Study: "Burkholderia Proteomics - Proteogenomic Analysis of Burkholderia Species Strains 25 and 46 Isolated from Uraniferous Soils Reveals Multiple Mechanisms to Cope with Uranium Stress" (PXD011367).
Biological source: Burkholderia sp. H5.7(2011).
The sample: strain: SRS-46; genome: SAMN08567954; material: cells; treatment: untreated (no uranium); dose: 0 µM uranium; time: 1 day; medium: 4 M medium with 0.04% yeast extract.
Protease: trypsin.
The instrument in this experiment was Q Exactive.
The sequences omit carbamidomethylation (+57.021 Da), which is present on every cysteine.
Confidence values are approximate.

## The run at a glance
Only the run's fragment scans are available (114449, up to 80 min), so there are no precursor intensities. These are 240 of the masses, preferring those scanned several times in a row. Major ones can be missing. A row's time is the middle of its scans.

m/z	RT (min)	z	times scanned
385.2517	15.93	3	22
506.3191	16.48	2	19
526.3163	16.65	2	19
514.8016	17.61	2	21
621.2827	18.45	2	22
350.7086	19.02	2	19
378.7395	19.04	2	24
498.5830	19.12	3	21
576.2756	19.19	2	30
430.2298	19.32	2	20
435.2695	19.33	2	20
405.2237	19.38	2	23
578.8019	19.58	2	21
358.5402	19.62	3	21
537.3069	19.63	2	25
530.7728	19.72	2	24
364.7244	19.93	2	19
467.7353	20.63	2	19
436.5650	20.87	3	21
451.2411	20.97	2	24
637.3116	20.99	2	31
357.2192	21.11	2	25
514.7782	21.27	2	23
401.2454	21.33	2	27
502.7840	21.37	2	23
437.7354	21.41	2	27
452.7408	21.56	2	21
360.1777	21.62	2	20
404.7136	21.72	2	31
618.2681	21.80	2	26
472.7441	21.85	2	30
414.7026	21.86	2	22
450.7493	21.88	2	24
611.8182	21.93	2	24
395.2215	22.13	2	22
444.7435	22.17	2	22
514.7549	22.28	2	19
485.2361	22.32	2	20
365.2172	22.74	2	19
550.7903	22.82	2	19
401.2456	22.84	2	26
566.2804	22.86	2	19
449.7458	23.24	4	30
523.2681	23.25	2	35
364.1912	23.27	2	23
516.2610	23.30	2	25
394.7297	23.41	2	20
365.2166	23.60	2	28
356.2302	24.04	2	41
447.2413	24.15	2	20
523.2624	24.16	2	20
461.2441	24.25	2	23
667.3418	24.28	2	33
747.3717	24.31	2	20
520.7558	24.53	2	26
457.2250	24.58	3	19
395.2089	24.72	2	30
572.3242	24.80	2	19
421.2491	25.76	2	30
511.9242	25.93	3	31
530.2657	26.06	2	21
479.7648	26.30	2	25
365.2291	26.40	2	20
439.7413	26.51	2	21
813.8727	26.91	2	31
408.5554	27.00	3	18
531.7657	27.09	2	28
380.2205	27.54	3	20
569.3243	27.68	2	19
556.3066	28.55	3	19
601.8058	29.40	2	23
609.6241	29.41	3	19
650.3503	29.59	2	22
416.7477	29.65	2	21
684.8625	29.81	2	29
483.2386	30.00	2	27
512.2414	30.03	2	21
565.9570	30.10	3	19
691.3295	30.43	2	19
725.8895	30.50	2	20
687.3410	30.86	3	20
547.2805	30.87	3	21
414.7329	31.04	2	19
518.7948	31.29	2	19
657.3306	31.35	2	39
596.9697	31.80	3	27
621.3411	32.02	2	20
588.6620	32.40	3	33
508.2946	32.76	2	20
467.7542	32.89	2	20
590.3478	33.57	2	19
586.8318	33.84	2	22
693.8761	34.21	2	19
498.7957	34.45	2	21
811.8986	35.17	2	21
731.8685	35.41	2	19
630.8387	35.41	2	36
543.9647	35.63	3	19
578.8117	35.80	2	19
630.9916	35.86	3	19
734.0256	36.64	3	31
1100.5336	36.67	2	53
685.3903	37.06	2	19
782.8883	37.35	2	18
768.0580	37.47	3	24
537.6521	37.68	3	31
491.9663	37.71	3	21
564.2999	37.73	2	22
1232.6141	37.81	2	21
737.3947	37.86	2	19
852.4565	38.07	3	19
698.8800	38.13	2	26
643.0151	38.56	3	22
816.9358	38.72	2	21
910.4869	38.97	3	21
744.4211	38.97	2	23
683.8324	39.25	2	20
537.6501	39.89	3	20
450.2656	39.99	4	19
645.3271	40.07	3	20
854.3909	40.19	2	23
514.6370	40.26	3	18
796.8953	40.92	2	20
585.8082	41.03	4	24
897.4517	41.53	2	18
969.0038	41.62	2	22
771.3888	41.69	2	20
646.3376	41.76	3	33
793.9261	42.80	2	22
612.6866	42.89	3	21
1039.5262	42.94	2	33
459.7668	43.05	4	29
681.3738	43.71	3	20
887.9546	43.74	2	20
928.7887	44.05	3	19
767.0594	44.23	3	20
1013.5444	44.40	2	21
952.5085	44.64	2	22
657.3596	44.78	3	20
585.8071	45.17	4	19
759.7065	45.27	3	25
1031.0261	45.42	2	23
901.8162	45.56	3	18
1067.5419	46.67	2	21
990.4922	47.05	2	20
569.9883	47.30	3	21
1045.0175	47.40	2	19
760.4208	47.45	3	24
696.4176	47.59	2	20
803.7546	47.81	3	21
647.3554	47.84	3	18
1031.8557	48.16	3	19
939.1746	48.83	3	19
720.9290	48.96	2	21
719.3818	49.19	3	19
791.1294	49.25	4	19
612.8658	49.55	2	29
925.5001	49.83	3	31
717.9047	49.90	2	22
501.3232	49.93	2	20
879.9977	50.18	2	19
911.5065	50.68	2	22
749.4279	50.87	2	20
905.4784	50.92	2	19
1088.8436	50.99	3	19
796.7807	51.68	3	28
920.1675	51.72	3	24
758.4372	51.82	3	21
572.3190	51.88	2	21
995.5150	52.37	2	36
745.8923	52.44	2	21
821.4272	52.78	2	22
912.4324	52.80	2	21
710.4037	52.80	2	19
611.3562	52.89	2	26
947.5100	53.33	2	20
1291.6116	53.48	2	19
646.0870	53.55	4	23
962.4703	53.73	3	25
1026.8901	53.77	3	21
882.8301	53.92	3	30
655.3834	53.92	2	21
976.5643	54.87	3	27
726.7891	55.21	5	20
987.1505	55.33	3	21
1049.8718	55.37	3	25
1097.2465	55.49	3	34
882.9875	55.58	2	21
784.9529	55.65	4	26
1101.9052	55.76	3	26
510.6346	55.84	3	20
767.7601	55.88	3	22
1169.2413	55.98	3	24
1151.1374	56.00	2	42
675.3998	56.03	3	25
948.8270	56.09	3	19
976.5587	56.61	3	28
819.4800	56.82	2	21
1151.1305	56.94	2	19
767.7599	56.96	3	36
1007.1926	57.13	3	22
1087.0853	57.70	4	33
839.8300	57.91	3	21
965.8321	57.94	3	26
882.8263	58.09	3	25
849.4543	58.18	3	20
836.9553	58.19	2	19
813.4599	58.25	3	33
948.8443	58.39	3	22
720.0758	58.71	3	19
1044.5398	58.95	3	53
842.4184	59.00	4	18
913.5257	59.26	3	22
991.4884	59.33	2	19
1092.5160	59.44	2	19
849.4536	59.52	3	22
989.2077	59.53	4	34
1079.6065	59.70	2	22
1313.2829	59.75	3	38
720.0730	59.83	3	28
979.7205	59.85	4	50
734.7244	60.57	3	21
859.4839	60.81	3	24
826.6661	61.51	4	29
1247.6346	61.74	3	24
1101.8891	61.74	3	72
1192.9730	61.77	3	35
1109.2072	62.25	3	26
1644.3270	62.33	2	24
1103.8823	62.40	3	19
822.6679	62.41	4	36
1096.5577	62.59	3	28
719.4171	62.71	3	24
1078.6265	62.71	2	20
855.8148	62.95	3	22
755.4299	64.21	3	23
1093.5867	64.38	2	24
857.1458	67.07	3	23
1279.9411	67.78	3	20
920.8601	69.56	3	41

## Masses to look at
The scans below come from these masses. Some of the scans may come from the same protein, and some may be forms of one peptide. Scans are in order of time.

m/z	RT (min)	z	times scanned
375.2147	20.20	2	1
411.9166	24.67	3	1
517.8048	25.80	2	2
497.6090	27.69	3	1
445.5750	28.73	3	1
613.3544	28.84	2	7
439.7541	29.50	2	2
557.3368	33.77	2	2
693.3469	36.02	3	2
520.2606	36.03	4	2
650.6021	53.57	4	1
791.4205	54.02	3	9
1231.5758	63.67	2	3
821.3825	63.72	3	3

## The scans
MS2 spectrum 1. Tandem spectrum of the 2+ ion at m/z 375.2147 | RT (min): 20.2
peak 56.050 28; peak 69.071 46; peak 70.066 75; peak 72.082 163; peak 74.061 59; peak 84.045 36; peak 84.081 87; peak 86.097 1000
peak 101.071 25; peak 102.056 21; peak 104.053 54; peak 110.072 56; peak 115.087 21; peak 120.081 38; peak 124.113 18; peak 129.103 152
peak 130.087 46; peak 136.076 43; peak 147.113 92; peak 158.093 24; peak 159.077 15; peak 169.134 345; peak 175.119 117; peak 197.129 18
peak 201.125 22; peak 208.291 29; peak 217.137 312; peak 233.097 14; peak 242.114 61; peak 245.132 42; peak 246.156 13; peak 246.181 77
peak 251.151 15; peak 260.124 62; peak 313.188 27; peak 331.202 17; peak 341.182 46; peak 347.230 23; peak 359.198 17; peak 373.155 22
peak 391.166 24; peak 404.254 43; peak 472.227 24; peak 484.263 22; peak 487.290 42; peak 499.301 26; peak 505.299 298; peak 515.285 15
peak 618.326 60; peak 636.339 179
Explained peaks:
147.113 y1
246.181 y2
347.230 y3
404.254 y4
505.299 y5
636.339 y6
245.132 b2
129.103 y1-H2O
130.087 y1-NH3
487.290 y5-H2O
618.326 y6-H2O
217.137 a2
159.077 internal-TG
201.125 internal-TV
233.097 internal-MT
242.114 internal-TGT-H2O
260.124 internal-TGT
391.166 internal-MTGT
72.082 Imm-V
74.061 Imm-T
84.081 Imm-K-NH3
86.097 Imm-L/I
104.053 Imm-M
Ranking: {"IMTGTVK": 0.99}
Protein: Transcription termination/antitermination protein NusA (nusA, A0A2S8IBX2, Burkholderia cepacia)

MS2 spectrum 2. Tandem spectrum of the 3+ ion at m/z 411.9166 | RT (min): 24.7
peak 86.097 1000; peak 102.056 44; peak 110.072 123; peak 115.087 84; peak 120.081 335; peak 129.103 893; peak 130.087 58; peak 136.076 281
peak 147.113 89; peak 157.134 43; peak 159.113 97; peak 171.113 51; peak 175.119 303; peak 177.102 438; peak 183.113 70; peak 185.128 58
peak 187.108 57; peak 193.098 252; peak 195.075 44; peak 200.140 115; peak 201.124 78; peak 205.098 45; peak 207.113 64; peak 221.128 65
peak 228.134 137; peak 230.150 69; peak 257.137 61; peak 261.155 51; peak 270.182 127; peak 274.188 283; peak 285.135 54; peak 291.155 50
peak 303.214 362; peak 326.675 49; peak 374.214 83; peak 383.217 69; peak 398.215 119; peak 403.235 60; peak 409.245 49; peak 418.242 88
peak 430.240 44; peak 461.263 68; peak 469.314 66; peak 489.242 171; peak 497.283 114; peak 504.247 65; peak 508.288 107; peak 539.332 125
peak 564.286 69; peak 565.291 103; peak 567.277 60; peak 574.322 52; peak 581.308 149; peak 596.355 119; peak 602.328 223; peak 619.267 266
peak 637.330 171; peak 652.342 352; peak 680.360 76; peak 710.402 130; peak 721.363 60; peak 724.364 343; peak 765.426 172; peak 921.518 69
Explained peaks:
175.119 y1
303.214 y2
418.242 y3
581.308 y4
291.155 y4++
652.342 y5
326.675 y5++
765.426 y6
383.217 y6++
921.518 y8
461.263 y8++
200.140 b2
469.314 b5
374.214 y6-H2O++
183.113 b2-NH3
270.182 internal-IGV
86.097 Imm-L/I
136.076 Imm-Y
Ranking: {"AKIGVIAYDKR": 0.99}
Protein: Transcription termination/antitermination protein NusA (nusA, A0A2S8IBX2, Burkholderia cepacia)

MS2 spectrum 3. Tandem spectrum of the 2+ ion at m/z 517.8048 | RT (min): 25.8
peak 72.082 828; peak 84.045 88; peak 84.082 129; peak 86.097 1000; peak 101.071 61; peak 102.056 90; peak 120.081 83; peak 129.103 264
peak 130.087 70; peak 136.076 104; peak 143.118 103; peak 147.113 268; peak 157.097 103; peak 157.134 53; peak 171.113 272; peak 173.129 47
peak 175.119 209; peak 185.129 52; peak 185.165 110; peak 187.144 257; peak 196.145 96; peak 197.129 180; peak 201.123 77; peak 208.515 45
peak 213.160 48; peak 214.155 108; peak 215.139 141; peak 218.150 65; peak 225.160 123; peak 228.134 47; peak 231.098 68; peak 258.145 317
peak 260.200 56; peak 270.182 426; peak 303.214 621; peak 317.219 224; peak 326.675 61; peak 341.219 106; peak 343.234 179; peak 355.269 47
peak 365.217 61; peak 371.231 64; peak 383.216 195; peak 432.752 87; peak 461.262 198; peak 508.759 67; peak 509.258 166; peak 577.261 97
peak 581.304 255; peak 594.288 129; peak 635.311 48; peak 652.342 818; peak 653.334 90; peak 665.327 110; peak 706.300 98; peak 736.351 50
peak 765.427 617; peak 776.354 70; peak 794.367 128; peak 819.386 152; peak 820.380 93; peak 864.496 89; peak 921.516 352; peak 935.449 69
Compared with scan 2, the neutral mass is about 199.13 Da lighter. The peaks in common include scan 2's y2, y4, y5, y5++, y6, y6++, y8 and y8++. Moved by the same mass: scan 2's b5 to 270.182 (b3 here).
Explained peaks:
175.119 y1
303.214 y2
581.304 y4
652.342 y5
326.675 y5++
765.427 y6
383.216 y6++
864.496 y7
432.752 y7++
921.516 y8
461.262 y8++
171.113 b2
270.182 b3
635.311 y5-NH3
143.118 a2
129.103 internal-GV-CO
157.097 internal-GV
157.134 internal-IA-CO
185.129 internal-IA
185.165 internal-VI-CO
213.160 internal-VI
341.219 internal-GVIA
72.082 Imm-V
84.082 Imm-K-NH3
86.097 Imm-L/I
136.076 Imm-Y
Ranking: {"IGVIAYDKR": 0.99}
Protein: Transcription termination/antitermination protein NusA (nusA, A0A2S8IBX2, Burkholderia cepacia)

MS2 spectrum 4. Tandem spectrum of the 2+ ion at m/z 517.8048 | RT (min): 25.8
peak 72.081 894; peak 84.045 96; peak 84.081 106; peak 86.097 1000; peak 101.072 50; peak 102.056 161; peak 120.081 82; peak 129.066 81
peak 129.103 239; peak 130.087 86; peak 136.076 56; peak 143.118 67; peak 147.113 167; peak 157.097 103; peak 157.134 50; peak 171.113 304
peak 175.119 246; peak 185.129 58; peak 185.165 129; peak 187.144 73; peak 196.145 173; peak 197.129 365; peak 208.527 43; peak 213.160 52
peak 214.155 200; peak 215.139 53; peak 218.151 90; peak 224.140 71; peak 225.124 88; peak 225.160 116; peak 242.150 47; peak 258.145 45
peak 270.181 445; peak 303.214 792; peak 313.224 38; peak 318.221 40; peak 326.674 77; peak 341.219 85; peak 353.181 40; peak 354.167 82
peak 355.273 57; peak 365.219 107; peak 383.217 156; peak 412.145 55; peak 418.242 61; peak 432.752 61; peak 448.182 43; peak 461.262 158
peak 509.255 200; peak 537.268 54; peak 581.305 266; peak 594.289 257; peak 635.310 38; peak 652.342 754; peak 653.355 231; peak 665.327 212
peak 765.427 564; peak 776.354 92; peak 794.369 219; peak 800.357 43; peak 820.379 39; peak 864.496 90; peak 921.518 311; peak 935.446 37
The same precursor as scan 3 and at about the same time. Recurring here: scan 3's y5, y5++, y6, y6++, y7, y7++, y8 and y8++.
Explained peaks:
175.119 y1
303.214 y2
418.242 y3
581.305 y4
652.342 y5
326.674 y5++
765.427 y6
383.217 y6++
864.496 y7
432.752 y7++
921.518 y8
461.262 y8++
171.113 b2
270.181 b3
635.310 y5-NH3
143.118 a2
129.103 internal-GV-CO
157.097 internal-GV
157.134 internal-IA-CO
185.129 internal-IA
185.165 internal-VI-CO
213.160 internal-VI
341.219 internal-GVIA
72.081 Imm-V
84.081 Imm-K-NH3
86.097 Imm-L/I
136.076 Imm-Y
Ranking: {"IGVIAYDKR": 0.99}
Protein: Transcription termination/antitermination protein NusA (nusA, A0A2S8IBX2, Burkholderia cepacia)

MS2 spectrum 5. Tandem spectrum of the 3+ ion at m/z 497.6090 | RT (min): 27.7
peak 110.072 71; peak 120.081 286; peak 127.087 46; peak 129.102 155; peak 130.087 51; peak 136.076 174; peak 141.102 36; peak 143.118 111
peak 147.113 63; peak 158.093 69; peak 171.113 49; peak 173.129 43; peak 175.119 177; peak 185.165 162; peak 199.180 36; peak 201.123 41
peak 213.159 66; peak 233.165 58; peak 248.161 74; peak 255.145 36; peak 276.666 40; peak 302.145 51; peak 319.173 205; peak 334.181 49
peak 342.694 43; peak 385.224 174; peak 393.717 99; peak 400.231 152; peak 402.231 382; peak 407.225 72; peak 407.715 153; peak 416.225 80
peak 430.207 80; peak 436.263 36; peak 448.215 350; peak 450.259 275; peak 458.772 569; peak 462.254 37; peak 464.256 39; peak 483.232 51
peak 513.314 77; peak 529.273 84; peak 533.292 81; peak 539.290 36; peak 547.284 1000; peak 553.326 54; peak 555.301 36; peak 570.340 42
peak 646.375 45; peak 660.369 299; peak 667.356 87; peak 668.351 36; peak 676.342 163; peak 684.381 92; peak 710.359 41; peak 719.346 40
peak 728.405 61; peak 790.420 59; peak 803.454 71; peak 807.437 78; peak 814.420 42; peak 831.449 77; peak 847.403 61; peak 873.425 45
Explained peaks:
175.119 y1
319.173 y3
448.215 y4
547.284 y5
660.369 y6
807.437 y7
385.224 b3
513.314 b4
570.340 b5
684.381 b6
342.694 b6++
831.449 b7
416.225 b7++
158.093 y1-NH3
302.145 y3-NH3
430.207 y4-H2O
529.273 y5-H2O
127.087 b2-NH3++
276.666 b5-H2O++
667.356 b6-NH3
334.181 b6-NH3++
814.420 b7-NH3
407.225 b7-H2O++
407.715 b7-NH3++
464.256 b8-NH3++
803.454 a7
185.165 internal-IV-CO
213.159 internal-IV
120.081 Imm-F
Ranking: {"RLDKGNFIVESGR": 0.99}
Protein: Transcription termination/antitermination protein NusA (nusA, A0A2S8IBX2, Burkholderia cepacia)

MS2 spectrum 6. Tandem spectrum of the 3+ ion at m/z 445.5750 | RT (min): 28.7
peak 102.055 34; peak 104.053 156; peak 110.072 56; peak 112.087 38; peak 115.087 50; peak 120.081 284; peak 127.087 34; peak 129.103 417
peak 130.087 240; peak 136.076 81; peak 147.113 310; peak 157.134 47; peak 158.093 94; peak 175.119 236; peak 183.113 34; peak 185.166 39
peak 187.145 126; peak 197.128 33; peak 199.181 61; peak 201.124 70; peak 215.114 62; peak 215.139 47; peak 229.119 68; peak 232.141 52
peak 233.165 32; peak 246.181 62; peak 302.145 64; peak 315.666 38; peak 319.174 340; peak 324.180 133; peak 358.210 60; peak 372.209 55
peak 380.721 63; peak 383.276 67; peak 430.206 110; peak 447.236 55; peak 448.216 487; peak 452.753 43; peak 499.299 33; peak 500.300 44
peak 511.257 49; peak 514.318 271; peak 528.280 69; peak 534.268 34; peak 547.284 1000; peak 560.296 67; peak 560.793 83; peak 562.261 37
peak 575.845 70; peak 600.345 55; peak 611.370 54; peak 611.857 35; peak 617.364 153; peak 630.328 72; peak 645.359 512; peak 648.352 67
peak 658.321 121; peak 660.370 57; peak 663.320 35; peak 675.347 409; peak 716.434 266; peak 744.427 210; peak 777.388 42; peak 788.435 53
Compared with scan 5, the neutral mass is about 156.10 Da lighter. Shared peaks include scan 5's y1, y3, y4, y5 and y6. Shifted by that mass: scan 5's b3 to 229.119 (b2 here), b6 to 528.280 (b5 here), b7 to 675.347 (b6 here).
Explained peaks:
175.119 y1
232.141 y2
319.174 y3
448.216 y4
547.284 y5
660.370 y6
229.119 b2
528.280 b5
675.347 b6
788.435 b7
158.093 y1-NH3
215.114 y2-NH3
302.145 y3-NH3
430.206 y4-H2O
511.257 b5-NH3
658.321 b6-NH3
201.124 a2
447.236 internal-KGNF
102.055 Imm-E
112.087 Imm-R-NH3
120.081 Imm-F
Ranking: {"LDKGNFIVESGR": 0.99}
Protein: Transcription termination/antitermination protein NusA (nusA, A0A2S8IBX2, Burkholderia cepacia)

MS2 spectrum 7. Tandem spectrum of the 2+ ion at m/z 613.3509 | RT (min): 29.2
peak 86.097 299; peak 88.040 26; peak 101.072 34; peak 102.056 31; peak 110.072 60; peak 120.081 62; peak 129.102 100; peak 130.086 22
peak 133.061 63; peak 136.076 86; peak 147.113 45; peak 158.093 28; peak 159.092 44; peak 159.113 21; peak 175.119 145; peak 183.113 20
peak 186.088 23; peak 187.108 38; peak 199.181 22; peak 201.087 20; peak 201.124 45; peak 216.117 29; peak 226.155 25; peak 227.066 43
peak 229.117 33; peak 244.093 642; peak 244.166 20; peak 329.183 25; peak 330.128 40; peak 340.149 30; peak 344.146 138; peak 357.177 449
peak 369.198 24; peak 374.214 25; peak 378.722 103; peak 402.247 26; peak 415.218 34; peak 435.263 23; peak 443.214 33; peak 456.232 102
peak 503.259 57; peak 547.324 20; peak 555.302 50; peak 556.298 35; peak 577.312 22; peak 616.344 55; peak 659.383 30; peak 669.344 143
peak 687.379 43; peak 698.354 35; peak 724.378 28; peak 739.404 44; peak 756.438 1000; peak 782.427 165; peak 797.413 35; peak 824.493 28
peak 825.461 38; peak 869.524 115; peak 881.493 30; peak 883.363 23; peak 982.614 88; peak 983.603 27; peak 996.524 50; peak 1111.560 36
Explained peaks:
175.119 y1
402.247 y3
659.383 y5
756.438 y6
378.722 y6++
869.524 y7
435.263 y7++
982.614 y8
244.093 b2
357.177 b3
158.093 y1-NH3
739.404 y6-NH3
547.324 y9-NH3++
227.066 b2-NH3
340.149 b3-NH3
88.040 a1
329.183 a3
226.155 internal-PK
86.097 Imm-L/I
101.072 Imm-Q
102.056 Imm-E
Ranking: {"DQLIPKENLR": 0.99}
Protein: Transcription termination/antitermination protein NusA (nusA, A0A2S8IBX2, Burkholderia cepacia)
Likely also present: IDDVLNVSGHR, 2+, precursor 612.82. Ions: b2 229.117, b3 344.146, y3 369.198, b4 443.214, y4 456.232, y5 555.302, b5 556.298, y6 669.344, y7 782.427, y8 881.493, y9 996.524

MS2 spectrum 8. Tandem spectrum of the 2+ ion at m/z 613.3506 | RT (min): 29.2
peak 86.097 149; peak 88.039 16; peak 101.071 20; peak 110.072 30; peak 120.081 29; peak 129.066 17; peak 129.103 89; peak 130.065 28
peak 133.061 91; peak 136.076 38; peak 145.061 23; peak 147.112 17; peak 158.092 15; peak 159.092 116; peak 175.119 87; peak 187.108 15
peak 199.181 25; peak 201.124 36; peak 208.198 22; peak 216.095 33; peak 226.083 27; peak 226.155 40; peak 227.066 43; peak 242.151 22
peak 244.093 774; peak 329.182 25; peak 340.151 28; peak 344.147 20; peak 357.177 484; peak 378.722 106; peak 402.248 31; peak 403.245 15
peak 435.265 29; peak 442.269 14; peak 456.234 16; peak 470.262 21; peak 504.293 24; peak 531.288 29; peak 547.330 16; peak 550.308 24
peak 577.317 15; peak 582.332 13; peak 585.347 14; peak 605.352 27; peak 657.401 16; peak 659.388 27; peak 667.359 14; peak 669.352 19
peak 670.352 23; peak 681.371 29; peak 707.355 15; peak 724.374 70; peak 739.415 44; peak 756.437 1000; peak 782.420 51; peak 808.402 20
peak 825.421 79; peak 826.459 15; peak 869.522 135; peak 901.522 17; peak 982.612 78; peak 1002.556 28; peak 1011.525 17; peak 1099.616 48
The same precursor as scan 7 and at about the same time. Shared peaks include scan 7's y1, y3, y5, y6, y6++, y7, y7++ and y8.
Explained peaks:
175.119 y1
402.248 y3
531.288 y4
659.388 y5
756.437 y6
378.722 y6++
869.522 y7
435.265 y7++
982.612 y8
244.093 b2
357.177 b3
470.262 b4
158.092 y1-NH3
739.415 y6-NH3
226.083 b2-H2O
227.066 b2-NH3
340.151 b3-NH3
88.039 a1
329.182 a3
442.269 a4
226.155 internal-PK
242.151 internal-QL
86.097 Imm-L/I
101.071 Imm-Q
Ranking: {"DQLIPKENLR": 0.99}
Protein: Transcription termination/antitermination protein NusA (nusA, A0A2S8IBX2, Burkholderia cepacia)

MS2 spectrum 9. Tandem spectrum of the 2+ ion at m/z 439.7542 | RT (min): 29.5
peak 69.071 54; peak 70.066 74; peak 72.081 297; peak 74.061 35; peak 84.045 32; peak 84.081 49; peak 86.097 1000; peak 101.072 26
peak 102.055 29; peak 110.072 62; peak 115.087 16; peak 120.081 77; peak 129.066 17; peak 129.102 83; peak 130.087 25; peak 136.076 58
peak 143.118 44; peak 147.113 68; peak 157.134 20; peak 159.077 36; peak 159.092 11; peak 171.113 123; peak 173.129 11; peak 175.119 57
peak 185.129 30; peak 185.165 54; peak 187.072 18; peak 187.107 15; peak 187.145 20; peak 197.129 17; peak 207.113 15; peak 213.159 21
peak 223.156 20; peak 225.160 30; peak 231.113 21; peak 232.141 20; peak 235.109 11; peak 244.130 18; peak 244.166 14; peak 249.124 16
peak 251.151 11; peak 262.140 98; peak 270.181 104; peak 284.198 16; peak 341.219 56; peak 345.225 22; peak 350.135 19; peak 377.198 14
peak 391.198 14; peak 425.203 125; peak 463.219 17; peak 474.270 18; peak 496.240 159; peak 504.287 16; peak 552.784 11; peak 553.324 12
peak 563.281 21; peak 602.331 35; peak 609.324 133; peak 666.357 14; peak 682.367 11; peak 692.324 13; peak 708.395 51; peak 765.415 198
Compared with scan 3, this peptide measures about 156.10 Da lighter. The peaks in common include scan 3's b2 and b3. Moved by the same mass: scan 3's y2 to 147.113 (y1 here), y4 to 425.203 (y3 here), y5 to 496.240 (y4 here), y6 to 609.324 (y5 here), y7 to 708.395 (y6 here).
Explained peaks:
147.113 y1
262.140 y2
425.203 y3
496.240 y4
609.324 y5
708.395 y6
765.415 y7
171.113 b2
270.181 b3
129.102 y1-H2O
130.087 y1-NH3
244.130 y2-H2O
143.118 a2
157.134 internal-IA-CO
185.129 internal-IA
185.165 internal-VI-CO
207.113 internal-AY-CO
213.159 internal-VI
235.109 internal-AY
284.198 internal-VIA
341.219 internal-GVIA
350.135 internal-AYD
463.219 internal-IAYD
72.081 Imm-V
84.081 Imm-K-NH3
86.097 Imm-L/I
136.076 Imm-Y
Ranking: {"IGVIAYDK": 0.99}
Protein: Transcription termination/antitermination protein NusA (nusA, A0A2S8IBX2, Burkholderia cepacia)

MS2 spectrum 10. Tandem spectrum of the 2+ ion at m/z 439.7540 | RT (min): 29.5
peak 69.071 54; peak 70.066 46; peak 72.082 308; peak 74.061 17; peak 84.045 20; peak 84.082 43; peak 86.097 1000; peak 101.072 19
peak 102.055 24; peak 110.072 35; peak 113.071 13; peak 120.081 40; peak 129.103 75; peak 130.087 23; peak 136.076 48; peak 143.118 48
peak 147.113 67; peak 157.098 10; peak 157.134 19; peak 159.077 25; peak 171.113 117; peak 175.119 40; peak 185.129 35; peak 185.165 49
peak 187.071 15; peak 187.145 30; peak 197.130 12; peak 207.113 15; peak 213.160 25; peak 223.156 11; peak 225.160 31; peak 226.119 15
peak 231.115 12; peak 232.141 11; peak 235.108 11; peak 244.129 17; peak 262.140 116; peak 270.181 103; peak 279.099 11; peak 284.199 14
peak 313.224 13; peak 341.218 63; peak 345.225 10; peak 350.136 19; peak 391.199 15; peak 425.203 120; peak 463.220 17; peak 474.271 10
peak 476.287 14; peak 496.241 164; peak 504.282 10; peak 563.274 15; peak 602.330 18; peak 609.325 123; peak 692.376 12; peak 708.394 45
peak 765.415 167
The same precursor as scan 9 and at about the same time. The peaks in common include scan 9's b3, y1, y2, y3, y4, y5, y6 and y7.
Explained peaks:
147.113 y1
262.140 y2
425.203 y3
496.241 y4
609.325 y5
708.394 y6
765.415 y7
171.113 b2
270.181 b3
129.103 y1-H2O
130.087 y1-NH3
244.129 y2-H2O
143.118 a2
157.098 internal-GV
157.134 internal-IA-CO
185.129 internal-IA
185.165 internal-VI-CO
207.113 internal-AY-CO
213.160 internal-VI
235.108 internal-AY
279.099 internal-YD
284.199 internal-VIA
341.218 internal-GVIA
350.136 internal-AYD
463.220 internal-IAYD
72.082 Imm-V
84.082 Imm-K-NH3
86.097 Imm-L/I
136.076 Imm-Y
Ranking: {"IGVIAYDK": 0.99}
Protein: Transcription termination/antitermination protein NusA (nusA, A0A2S8IBX2, Burkholderia cepacia)

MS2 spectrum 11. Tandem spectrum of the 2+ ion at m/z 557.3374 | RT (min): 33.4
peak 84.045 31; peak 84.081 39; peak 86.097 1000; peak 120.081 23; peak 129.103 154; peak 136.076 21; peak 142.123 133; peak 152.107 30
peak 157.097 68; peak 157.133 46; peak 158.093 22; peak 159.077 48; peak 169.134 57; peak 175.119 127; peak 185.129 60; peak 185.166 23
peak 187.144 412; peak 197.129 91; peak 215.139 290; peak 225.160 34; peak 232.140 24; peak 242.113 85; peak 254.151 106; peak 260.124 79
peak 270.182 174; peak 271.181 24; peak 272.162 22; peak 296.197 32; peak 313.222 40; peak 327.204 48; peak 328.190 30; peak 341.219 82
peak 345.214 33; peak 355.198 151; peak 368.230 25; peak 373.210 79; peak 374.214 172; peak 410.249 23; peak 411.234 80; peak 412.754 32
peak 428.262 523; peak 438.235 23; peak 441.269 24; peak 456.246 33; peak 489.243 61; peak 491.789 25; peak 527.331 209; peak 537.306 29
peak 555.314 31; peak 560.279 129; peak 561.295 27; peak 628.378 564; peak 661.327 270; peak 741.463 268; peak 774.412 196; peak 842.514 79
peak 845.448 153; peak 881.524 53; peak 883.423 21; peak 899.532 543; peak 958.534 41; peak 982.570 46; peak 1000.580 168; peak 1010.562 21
Explained peaks:
175.119 y1
232.140 y2
428.262 y4
527.331 y5
628.378 y6
741.463 y7
842.514 y8
899.532 y9
1000.580 y10
215.139 b2
272.162 b3
373.210 b4
158.093 y1-NH3
410.249 y4-H2O
411.234 y4-NH3
412.754 y8-H2O++
881.524 y9-H2O
441.269 y9-H2O++
982.570 y10-H2O
491.789 y10-H2O++
197.129 b2-H2O
254.151 b3-H2O
355.198 b4-H2O
187.144 a2
345.214 a4
129.103 internal-VG-CO
157.097 internal-VG
159.077 internal-TG
242.113 internal-TGT-H2O
260.124 internal-TGT
296.197 internal-VPV
86.097 Imm-L/I
Ranking: {"ITGTLTVPVGR": 0.99}
Protein: Aspartate-semialdehyde dehydrogenase (asd, A0A2S8IV01, Burkholderia cepacia)

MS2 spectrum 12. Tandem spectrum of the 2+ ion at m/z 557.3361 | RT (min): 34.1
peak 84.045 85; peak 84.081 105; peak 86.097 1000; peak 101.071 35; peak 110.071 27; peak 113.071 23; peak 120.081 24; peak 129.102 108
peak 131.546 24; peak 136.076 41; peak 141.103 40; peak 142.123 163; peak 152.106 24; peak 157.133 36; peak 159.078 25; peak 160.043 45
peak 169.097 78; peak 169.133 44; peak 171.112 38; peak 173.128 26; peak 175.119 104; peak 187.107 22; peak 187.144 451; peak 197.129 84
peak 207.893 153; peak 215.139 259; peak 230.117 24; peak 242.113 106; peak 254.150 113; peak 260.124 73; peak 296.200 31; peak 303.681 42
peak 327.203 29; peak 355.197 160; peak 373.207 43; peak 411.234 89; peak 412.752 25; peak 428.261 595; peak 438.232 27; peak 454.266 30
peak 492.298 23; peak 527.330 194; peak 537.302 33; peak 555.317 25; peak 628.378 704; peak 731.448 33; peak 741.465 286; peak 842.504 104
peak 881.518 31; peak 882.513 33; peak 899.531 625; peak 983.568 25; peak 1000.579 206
The same precursor as scan 11. The peaks in common include that scan's y1, y4, y5, y6, y7, y8, y9 and y10.
Explained peaks:
175.119 y1
428.261 y4
527.330 y5
628.378 y6
741.465 y7
842.504 y8
899.531 y9
1000.579 y10
215.139 b2
373.207 b4
411.234 y4-NH3
412.752 y8-H2O++
881.518 y9-H2O
197.129 b2-H2O
254.150 b3-H2O
355.197 b4-H2O
187.144 a2
159.078 internal-TG
242.113 internal-TGT-H2O
260.124 internal-TGT
86.097 Imm-L/I
Ranking: {"ITGTLTVPVGR": 0.99}
Protein: Aspartate-semialdehyde dehydrogenase (asd, A0A2S8IV01, Burkholderia cepacia)

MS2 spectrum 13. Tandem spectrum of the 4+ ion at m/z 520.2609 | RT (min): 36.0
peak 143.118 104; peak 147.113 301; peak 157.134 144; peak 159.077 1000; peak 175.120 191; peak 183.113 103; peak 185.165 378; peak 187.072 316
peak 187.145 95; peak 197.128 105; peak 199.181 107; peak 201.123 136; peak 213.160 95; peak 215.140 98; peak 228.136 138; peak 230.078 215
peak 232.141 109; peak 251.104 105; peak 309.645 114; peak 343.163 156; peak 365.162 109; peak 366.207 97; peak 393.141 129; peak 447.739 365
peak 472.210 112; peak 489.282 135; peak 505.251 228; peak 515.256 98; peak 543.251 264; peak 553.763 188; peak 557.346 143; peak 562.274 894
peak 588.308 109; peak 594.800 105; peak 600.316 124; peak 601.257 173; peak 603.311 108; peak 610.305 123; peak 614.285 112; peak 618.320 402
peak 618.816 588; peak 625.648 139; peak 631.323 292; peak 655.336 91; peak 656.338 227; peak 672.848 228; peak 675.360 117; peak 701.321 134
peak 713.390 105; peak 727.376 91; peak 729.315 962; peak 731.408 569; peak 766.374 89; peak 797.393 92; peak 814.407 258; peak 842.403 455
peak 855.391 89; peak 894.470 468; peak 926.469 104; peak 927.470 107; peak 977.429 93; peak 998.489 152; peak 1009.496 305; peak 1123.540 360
Explained peaks:
147.113 y1
489.282 y4
618.320 y5
731.408 y6
366.207 y6++
894.470 y7
447.739 y7++
1009.496 y8
505.251 y8++
1123.540 y9
562.274 y9++
618.816 y10++
675.360 y11++
588.308 y14+++
631.323 y15+++
187.072 b2
601.257 b5
729.315 b6
365.162 b6++
842.403 b7
600.316 y5-H2O
713.390 y6-H2O
553.763 y9-NH3++
610.305 y10-NH3++
159.077 a2
701.321 a6
814.407 a7
228.136 internal-LN
230.078 internal-ND
343.163 internal-LND
393.141 internal-NDY
543.251 internal-EREQ
Ranking: {"DAEREQILNDYLERGEK": 0.99}
Protein: Transcription termination/antitermination protein NusA (nusA, A0A2S8IBX2, Burkholderia cepacia)

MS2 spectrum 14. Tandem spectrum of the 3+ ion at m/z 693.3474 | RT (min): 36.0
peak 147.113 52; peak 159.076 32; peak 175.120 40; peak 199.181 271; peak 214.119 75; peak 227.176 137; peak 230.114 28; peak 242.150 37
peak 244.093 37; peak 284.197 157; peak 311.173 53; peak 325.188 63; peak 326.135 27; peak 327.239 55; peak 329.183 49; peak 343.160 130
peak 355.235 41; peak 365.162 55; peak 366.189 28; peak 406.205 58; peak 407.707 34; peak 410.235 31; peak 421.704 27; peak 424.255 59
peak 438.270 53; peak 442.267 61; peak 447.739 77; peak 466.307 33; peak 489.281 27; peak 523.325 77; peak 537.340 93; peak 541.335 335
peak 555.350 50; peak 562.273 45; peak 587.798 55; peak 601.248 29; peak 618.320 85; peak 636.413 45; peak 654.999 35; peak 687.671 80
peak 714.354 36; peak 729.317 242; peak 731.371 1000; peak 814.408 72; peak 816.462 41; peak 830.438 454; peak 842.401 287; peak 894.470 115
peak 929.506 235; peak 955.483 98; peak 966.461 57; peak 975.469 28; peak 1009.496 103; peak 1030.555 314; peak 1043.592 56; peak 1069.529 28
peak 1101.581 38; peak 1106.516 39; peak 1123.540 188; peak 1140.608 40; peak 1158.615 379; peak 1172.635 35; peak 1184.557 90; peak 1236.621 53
The same neutral mass as scan 13, at another charge and at about the same time. The peaks in common include that scan's y1, y4, y5, y7, y7++, y8, y9 and y9++.
Explained peaks:
147.113 y1
489.281 y4
618.320 y5
894.470 y7
447.739 y7++
1009.496 y8
1123.540 y9
562.273 y9++
1236.621 y10
654.999 y16+++
729.317 b6
365.162 b6++
842.401 b7
421.704 b7++
955.483 b8
1069.529 b9
1184.557 b10
966.461 b16++
1106.516 y9-NH3
159.076 a2
814.408 a7
687.671 precursor-NH3+++
343.160 internal-LND
Ranking: {"DAEREQILNDYLERGEK": 0.99}
Protein: Transcription termination/antitermination protein NusA (nusA, A0A2S8IBX2, Burkholderia cepacia)
Likely also present: LLGATVVPVESGSR, 2+, precursor 692.90. Ions: y1 175.120, b2 227.176, b3 284.197, b4 355.235, y4 406.205, b6 555.350, y7 731.371, y8 830.438, y9 929.506, y10 1030.555, y12 1158.615

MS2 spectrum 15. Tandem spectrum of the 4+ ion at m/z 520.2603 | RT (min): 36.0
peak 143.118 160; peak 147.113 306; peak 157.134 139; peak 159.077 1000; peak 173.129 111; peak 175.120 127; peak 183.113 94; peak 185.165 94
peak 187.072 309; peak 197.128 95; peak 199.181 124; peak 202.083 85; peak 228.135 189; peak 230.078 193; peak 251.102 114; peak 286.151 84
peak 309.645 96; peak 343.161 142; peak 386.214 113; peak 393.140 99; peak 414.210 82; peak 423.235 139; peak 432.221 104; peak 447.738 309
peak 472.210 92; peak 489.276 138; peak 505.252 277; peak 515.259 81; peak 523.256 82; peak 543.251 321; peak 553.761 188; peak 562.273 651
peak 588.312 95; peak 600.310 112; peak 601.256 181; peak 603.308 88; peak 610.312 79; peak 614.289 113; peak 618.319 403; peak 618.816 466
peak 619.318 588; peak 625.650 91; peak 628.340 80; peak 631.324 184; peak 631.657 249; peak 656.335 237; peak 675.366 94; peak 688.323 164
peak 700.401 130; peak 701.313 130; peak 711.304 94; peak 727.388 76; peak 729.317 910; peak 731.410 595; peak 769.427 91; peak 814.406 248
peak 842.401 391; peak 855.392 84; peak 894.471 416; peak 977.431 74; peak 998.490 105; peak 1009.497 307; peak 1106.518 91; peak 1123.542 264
The same precursor as scan 13 and at about the same time. Shared peaks include scan 13's y7++, y8, y8++, y9, y9++, y10++, y14+++ and y15+++.
Explained peaks:
147.113 y1
489.276 y4
618.319 y5
731.410 y6
894.471 y7
447.738 y7++
1009.497 y8
505.252 y8++
1123.542 y9
562.273 y9++
618.816 y10++
588.312 y14+++
631.324 y15+++
187.072 b2
601.256 b5
729.317 b6
842.401 b7
600.310 y5-H2O
1106.518 y9-NH3
553.761 y9-NH3++
711.304 b6-H2O
159.077 a2
814.406 a7
202.083 internal-ND-CO
228.135 internal-LN
230.078 internal-ND
286.151 internal-ER
343.161 internal-LND
393.140 internal-NDY
414.210 internal-REQ
543.251 internal-EREQ
619.318 y10++ isotope
631.657 y15+++ isotope
Ranking: {"DAEREQILNDYLERGEK": 0.99}
Protein: Transcription termination/antitermination protein NusA (nusA, A0A2S8IBX2, Burkholderia cepacia)

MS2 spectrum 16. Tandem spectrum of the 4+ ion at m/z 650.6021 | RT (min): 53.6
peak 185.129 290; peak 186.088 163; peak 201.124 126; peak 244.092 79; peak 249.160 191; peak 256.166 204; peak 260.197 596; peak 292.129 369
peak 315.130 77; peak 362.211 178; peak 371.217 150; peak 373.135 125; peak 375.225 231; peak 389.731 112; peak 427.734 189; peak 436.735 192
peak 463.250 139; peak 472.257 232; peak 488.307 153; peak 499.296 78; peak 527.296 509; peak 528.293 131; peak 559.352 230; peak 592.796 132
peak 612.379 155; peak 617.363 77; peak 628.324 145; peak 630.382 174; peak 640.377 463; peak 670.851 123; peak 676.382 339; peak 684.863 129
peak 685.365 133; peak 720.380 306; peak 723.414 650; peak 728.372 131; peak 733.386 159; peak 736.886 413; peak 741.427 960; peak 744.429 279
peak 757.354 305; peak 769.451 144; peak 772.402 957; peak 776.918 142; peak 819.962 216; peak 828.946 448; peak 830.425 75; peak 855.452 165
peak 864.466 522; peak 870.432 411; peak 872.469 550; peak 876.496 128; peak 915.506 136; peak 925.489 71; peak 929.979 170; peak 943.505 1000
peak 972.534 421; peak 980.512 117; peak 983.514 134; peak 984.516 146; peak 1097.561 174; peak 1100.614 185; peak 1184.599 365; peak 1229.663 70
Explained peaks:
260.197 y2
375.225 y3
488.307 y4
559.352 y5
630.382 y6
744.429 y7
972.534 y9
1229.663 y11
736.886 y13++
772.402 y14++
828.946 y15++
864.466 y16++
929.979 y17++
980.512 y18++
527.296 b5
640.377 b6
741.427 b7
371.217 b7++
872.469 b8
436.735 b8++
943.505 b9
472.257 b9++
612.379 y6-H2O
670.851 y12-H2O++
728.372 y13-NH3++
723.414 b7-H2O
362.211 b7-H2O++
855.452 b8-NH3
427.734 b8-H2O++
925.489 b9-H2O
463.250 b9-H2O++
499.296 a5
915.506 a9
185.129 internal-AL
186.088 internal-AN
244.092 internal-NE
256.166 internal-AIA
315.130 internal-ANE
373.135 internal-NEE
Ranking: {"ARDALLTMAIANEEKVENAALDLK": 0.99}
Protein: Transcription termination/antitermination protein NusA (nusA, A0A2S8IBX2, Burkholderia cepacia)

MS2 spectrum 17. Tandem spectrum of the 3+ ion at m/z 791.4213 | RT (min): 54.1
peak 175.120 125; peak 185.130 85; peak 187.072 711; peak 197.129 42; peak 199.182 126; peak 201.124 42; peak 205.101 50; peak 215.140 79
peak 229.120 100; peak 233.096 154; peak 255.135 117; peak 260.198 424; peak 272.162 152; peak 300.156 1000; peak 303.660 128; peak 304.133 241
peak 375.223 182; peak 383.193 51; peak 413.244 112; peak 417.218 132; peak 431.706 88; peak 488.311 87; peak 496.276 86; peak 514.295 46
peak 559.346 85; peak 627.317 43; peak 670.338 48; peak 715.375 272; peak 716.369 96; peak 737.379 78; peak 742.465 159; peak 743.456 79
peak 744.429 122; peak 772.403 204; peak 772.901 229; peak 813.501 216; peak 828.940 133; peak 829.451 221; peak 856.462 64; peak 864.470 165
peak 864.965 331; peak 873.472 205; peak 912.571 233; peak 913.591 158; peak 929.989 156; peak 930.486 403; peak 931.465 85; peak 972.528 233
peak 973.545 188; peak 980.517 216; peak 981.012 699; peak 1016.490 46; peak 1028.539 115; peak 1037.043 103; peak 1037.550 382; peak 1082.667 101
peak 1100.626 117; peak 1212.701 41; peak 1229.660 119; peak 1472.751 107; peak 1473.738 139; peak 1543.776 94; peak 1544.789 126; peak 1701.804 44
Against scan 16, the neutral mass is about 227.14 Da lighter. The peaks in common include that scan's y7, y9, y11, y14++, y15++, y16++, y17++ and y18++. Shifted by that mass: that scan's b5 to 300.156 (b3 here), b6 to 413.244 (b4 here), b7 to 514.295 (b5 here), b9 to 716.369 (b7 here).
Explained peaks:
260.198 y2
375.223 y3
488.311 y4
559.346 y5
744.429 y7
873.472 y8
972.528 y9
1100.626 y10
1229.660 y11
1472.751 y13
1543.776 y14
772.403 y14++
828.940 y15++
864.470 y16++
929.989 y17++
980.517 y18++
1037.043 y19++
187.072 b2
300.156 b3
413.244 b4
514.295 b5
716.369 b7
829.451 b8
1028.539 y19-NH3++
496.276 b5-H2O
627.317 b6-H2O
272.162 a3
185.130 internal-AL
197.129 internal-LT-H2O
201.124 internal-VE-CO
205.101 internal-TM-CO
215.140 internal-LT
229.120 internal-VE
233.096 internal-TM
304.133 internal-TMA
417.218 internal-LTMA
772.901 y14++ isotope
864.965 y16++ isotope
1544.789 y14 isotope
Ranking: {"DALLTMAIANEEKVENAALDLK": 0.99}
Protein: Transcription termination/antitermination protein NusA (nusA, A0A2S8IBX2, Burkholderia cepacia)

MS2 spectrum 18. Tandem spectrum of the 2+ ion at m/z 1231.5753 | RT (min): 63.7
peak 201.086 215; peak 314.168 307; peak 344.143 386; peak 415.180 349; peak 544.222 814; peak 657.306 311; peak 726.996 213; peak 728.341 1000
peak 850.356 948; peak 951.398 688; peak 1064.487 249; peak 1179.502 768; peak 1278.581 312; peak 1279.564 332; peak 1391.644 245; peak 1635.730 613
Explained peaks:
850.356 y8
951.398 y9
1064.487 y10
1179.502 y11
1278.581 y12
1635.730 y15
344.143 b3
415.180 b4
544.222 b5
657.306 b6
728.341 b7
201.086 internal-AE
314.168 internal-LAE
Ranking: {"DDLAELAVDELVDLTGMEEDAAK": 0.99}
Protein: Transcription termination/antitermination protein NusA (nusA, A0A2S8IBX2, Burkholderia cepacia)

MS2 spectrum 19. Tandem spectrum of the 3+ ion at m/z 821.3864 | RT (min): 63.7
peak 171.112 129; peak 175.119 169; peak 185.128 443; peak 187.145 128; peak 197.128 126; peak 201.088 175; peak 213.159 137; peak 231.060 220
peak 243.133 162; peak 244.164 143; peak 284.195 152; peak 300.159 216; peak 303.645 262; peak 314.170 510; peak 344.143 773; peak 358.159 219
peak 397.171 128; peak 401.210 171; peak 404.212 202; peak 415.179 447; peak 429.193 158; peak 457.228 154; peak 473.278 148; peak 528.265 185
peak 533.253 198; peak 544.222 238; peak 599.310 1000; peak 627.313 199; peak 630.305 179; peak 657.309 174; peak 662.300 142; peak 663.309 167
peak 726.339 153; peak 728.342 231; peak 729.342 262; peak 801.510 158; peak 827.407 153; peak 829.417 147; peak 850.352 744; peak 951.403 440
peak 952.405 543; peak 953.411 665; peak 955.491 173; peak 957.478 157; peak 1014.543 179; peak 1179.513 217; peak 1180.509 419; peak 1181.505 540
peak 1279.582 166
The same neutral mass as scan 18, in a different charge state and at about the same time. Recurring here: that scan's b3, b4, b5, b6, b7, y8, y9 and y11.
Explained peaks:
404.212 y4
533.253 y5
662.300 y6
397.171 y7++
850.352 y8
951.403 y9
1179.513 y11
231.060 b2
344.143 b3
415.179 b4
544.222 b5
657.309 b6
728.342 b7
827.407 b8
284.195 internal-LAV
314.170 internal-LAE
358.159 internal-DEL
429.193 internal-DLAE
457.228 internal-VDEL
Ranking: {"DDLAELAVDELVDLTGMEEDAAK": 0.99}
Protein: Transcription termination/antitermination protein NusA (nusA, A0A2S8IBX2, Burkholderia cepacia)

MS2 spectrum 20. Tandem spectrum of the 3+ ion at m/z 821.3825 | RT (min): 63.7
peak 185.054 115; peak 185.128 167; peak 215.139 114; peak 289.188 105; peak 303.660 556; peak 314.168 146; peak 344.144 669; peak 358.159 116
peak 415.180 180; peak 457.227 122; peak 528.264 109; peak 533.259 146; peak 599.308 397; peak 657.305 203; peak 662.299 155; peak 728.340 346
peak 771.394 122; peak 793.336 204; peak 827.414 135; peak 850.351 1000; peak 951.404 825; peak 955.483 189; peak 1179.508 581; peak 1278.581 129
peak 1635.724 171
The same neutral mass as scan 18, in a different charge state and at about the same time. Shared peaks include that scan's b4, b6, b7, y8, y9, y11, y12 and y15.
Explained peaks:
289.188 y3
533.259 y5
662.299 y6
793.336 y7
850.351 y8
951.404 y9
1179.508 y11
1278.581 y12
1635.724 y15
344.144 b3
415.180 b4
657.305 b6
728.340 b7
827.414 b8
185.128 internal-LA
215.139 internal-LT
314.168 internal-LAE
358.159 internal-DEL
457.227 internal-VDEL
Ranking: {"DDLAELAVDELVDLTGMEEDAAK": 0.90}
Protein: Transcription termination/antitermination protein NusA (nusA, A0A2S8IBX2, Burkholderia cepacia)

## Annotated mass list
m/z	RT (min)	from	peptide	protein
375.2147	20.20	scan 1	IMTGTVK	nusA
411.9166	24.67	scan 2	AKIGVIAYDKR	nusA
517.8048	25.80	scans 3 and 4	IGVIAYDKR	nusA
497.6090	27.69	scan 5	RLDKGNFIVESGR	nusA
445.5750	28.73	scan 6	LDKGNFIVESGR	nusA
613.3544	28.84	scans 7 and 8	DQLIPKENLR	nusA
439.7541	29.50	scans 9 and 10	IGVIAYDK	nusA
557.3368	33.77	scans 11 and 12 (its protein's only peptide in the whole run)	ITGTLTVPVGR	asd (rests on one peptide)
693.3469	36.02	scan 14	DAEREQILNDYLERGEK	nusA
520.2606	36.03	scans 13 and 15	DAEREQILNDYLERGEK	nusA
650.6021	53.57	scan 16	ARDALLTMAIANEEKVENAALDLK	nusA
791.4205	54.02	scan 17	DALLTMAIANEEKVENAALDLK	nusA
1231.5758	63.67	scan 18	DDLAELAVDELVDLTGMEEDAAK	nusA
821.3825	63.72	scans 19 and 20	DDLAELAVDELVDLTGMEEDAAK	nusA

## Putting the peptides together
- Scans 1, 2, 3, 4, 5, 6, 7, 8, 9, 10, 13, 14, 15, 16, 17, 18, 19 and 20: 11 peptides of Transcription termination/antitermination protein NusA (nusA, A0A2S8IBX2, Burkholderia cepacia). These scans cover residues 123-159, 167-176, 236-246, 412-435 and 457-479 of its 491 residues.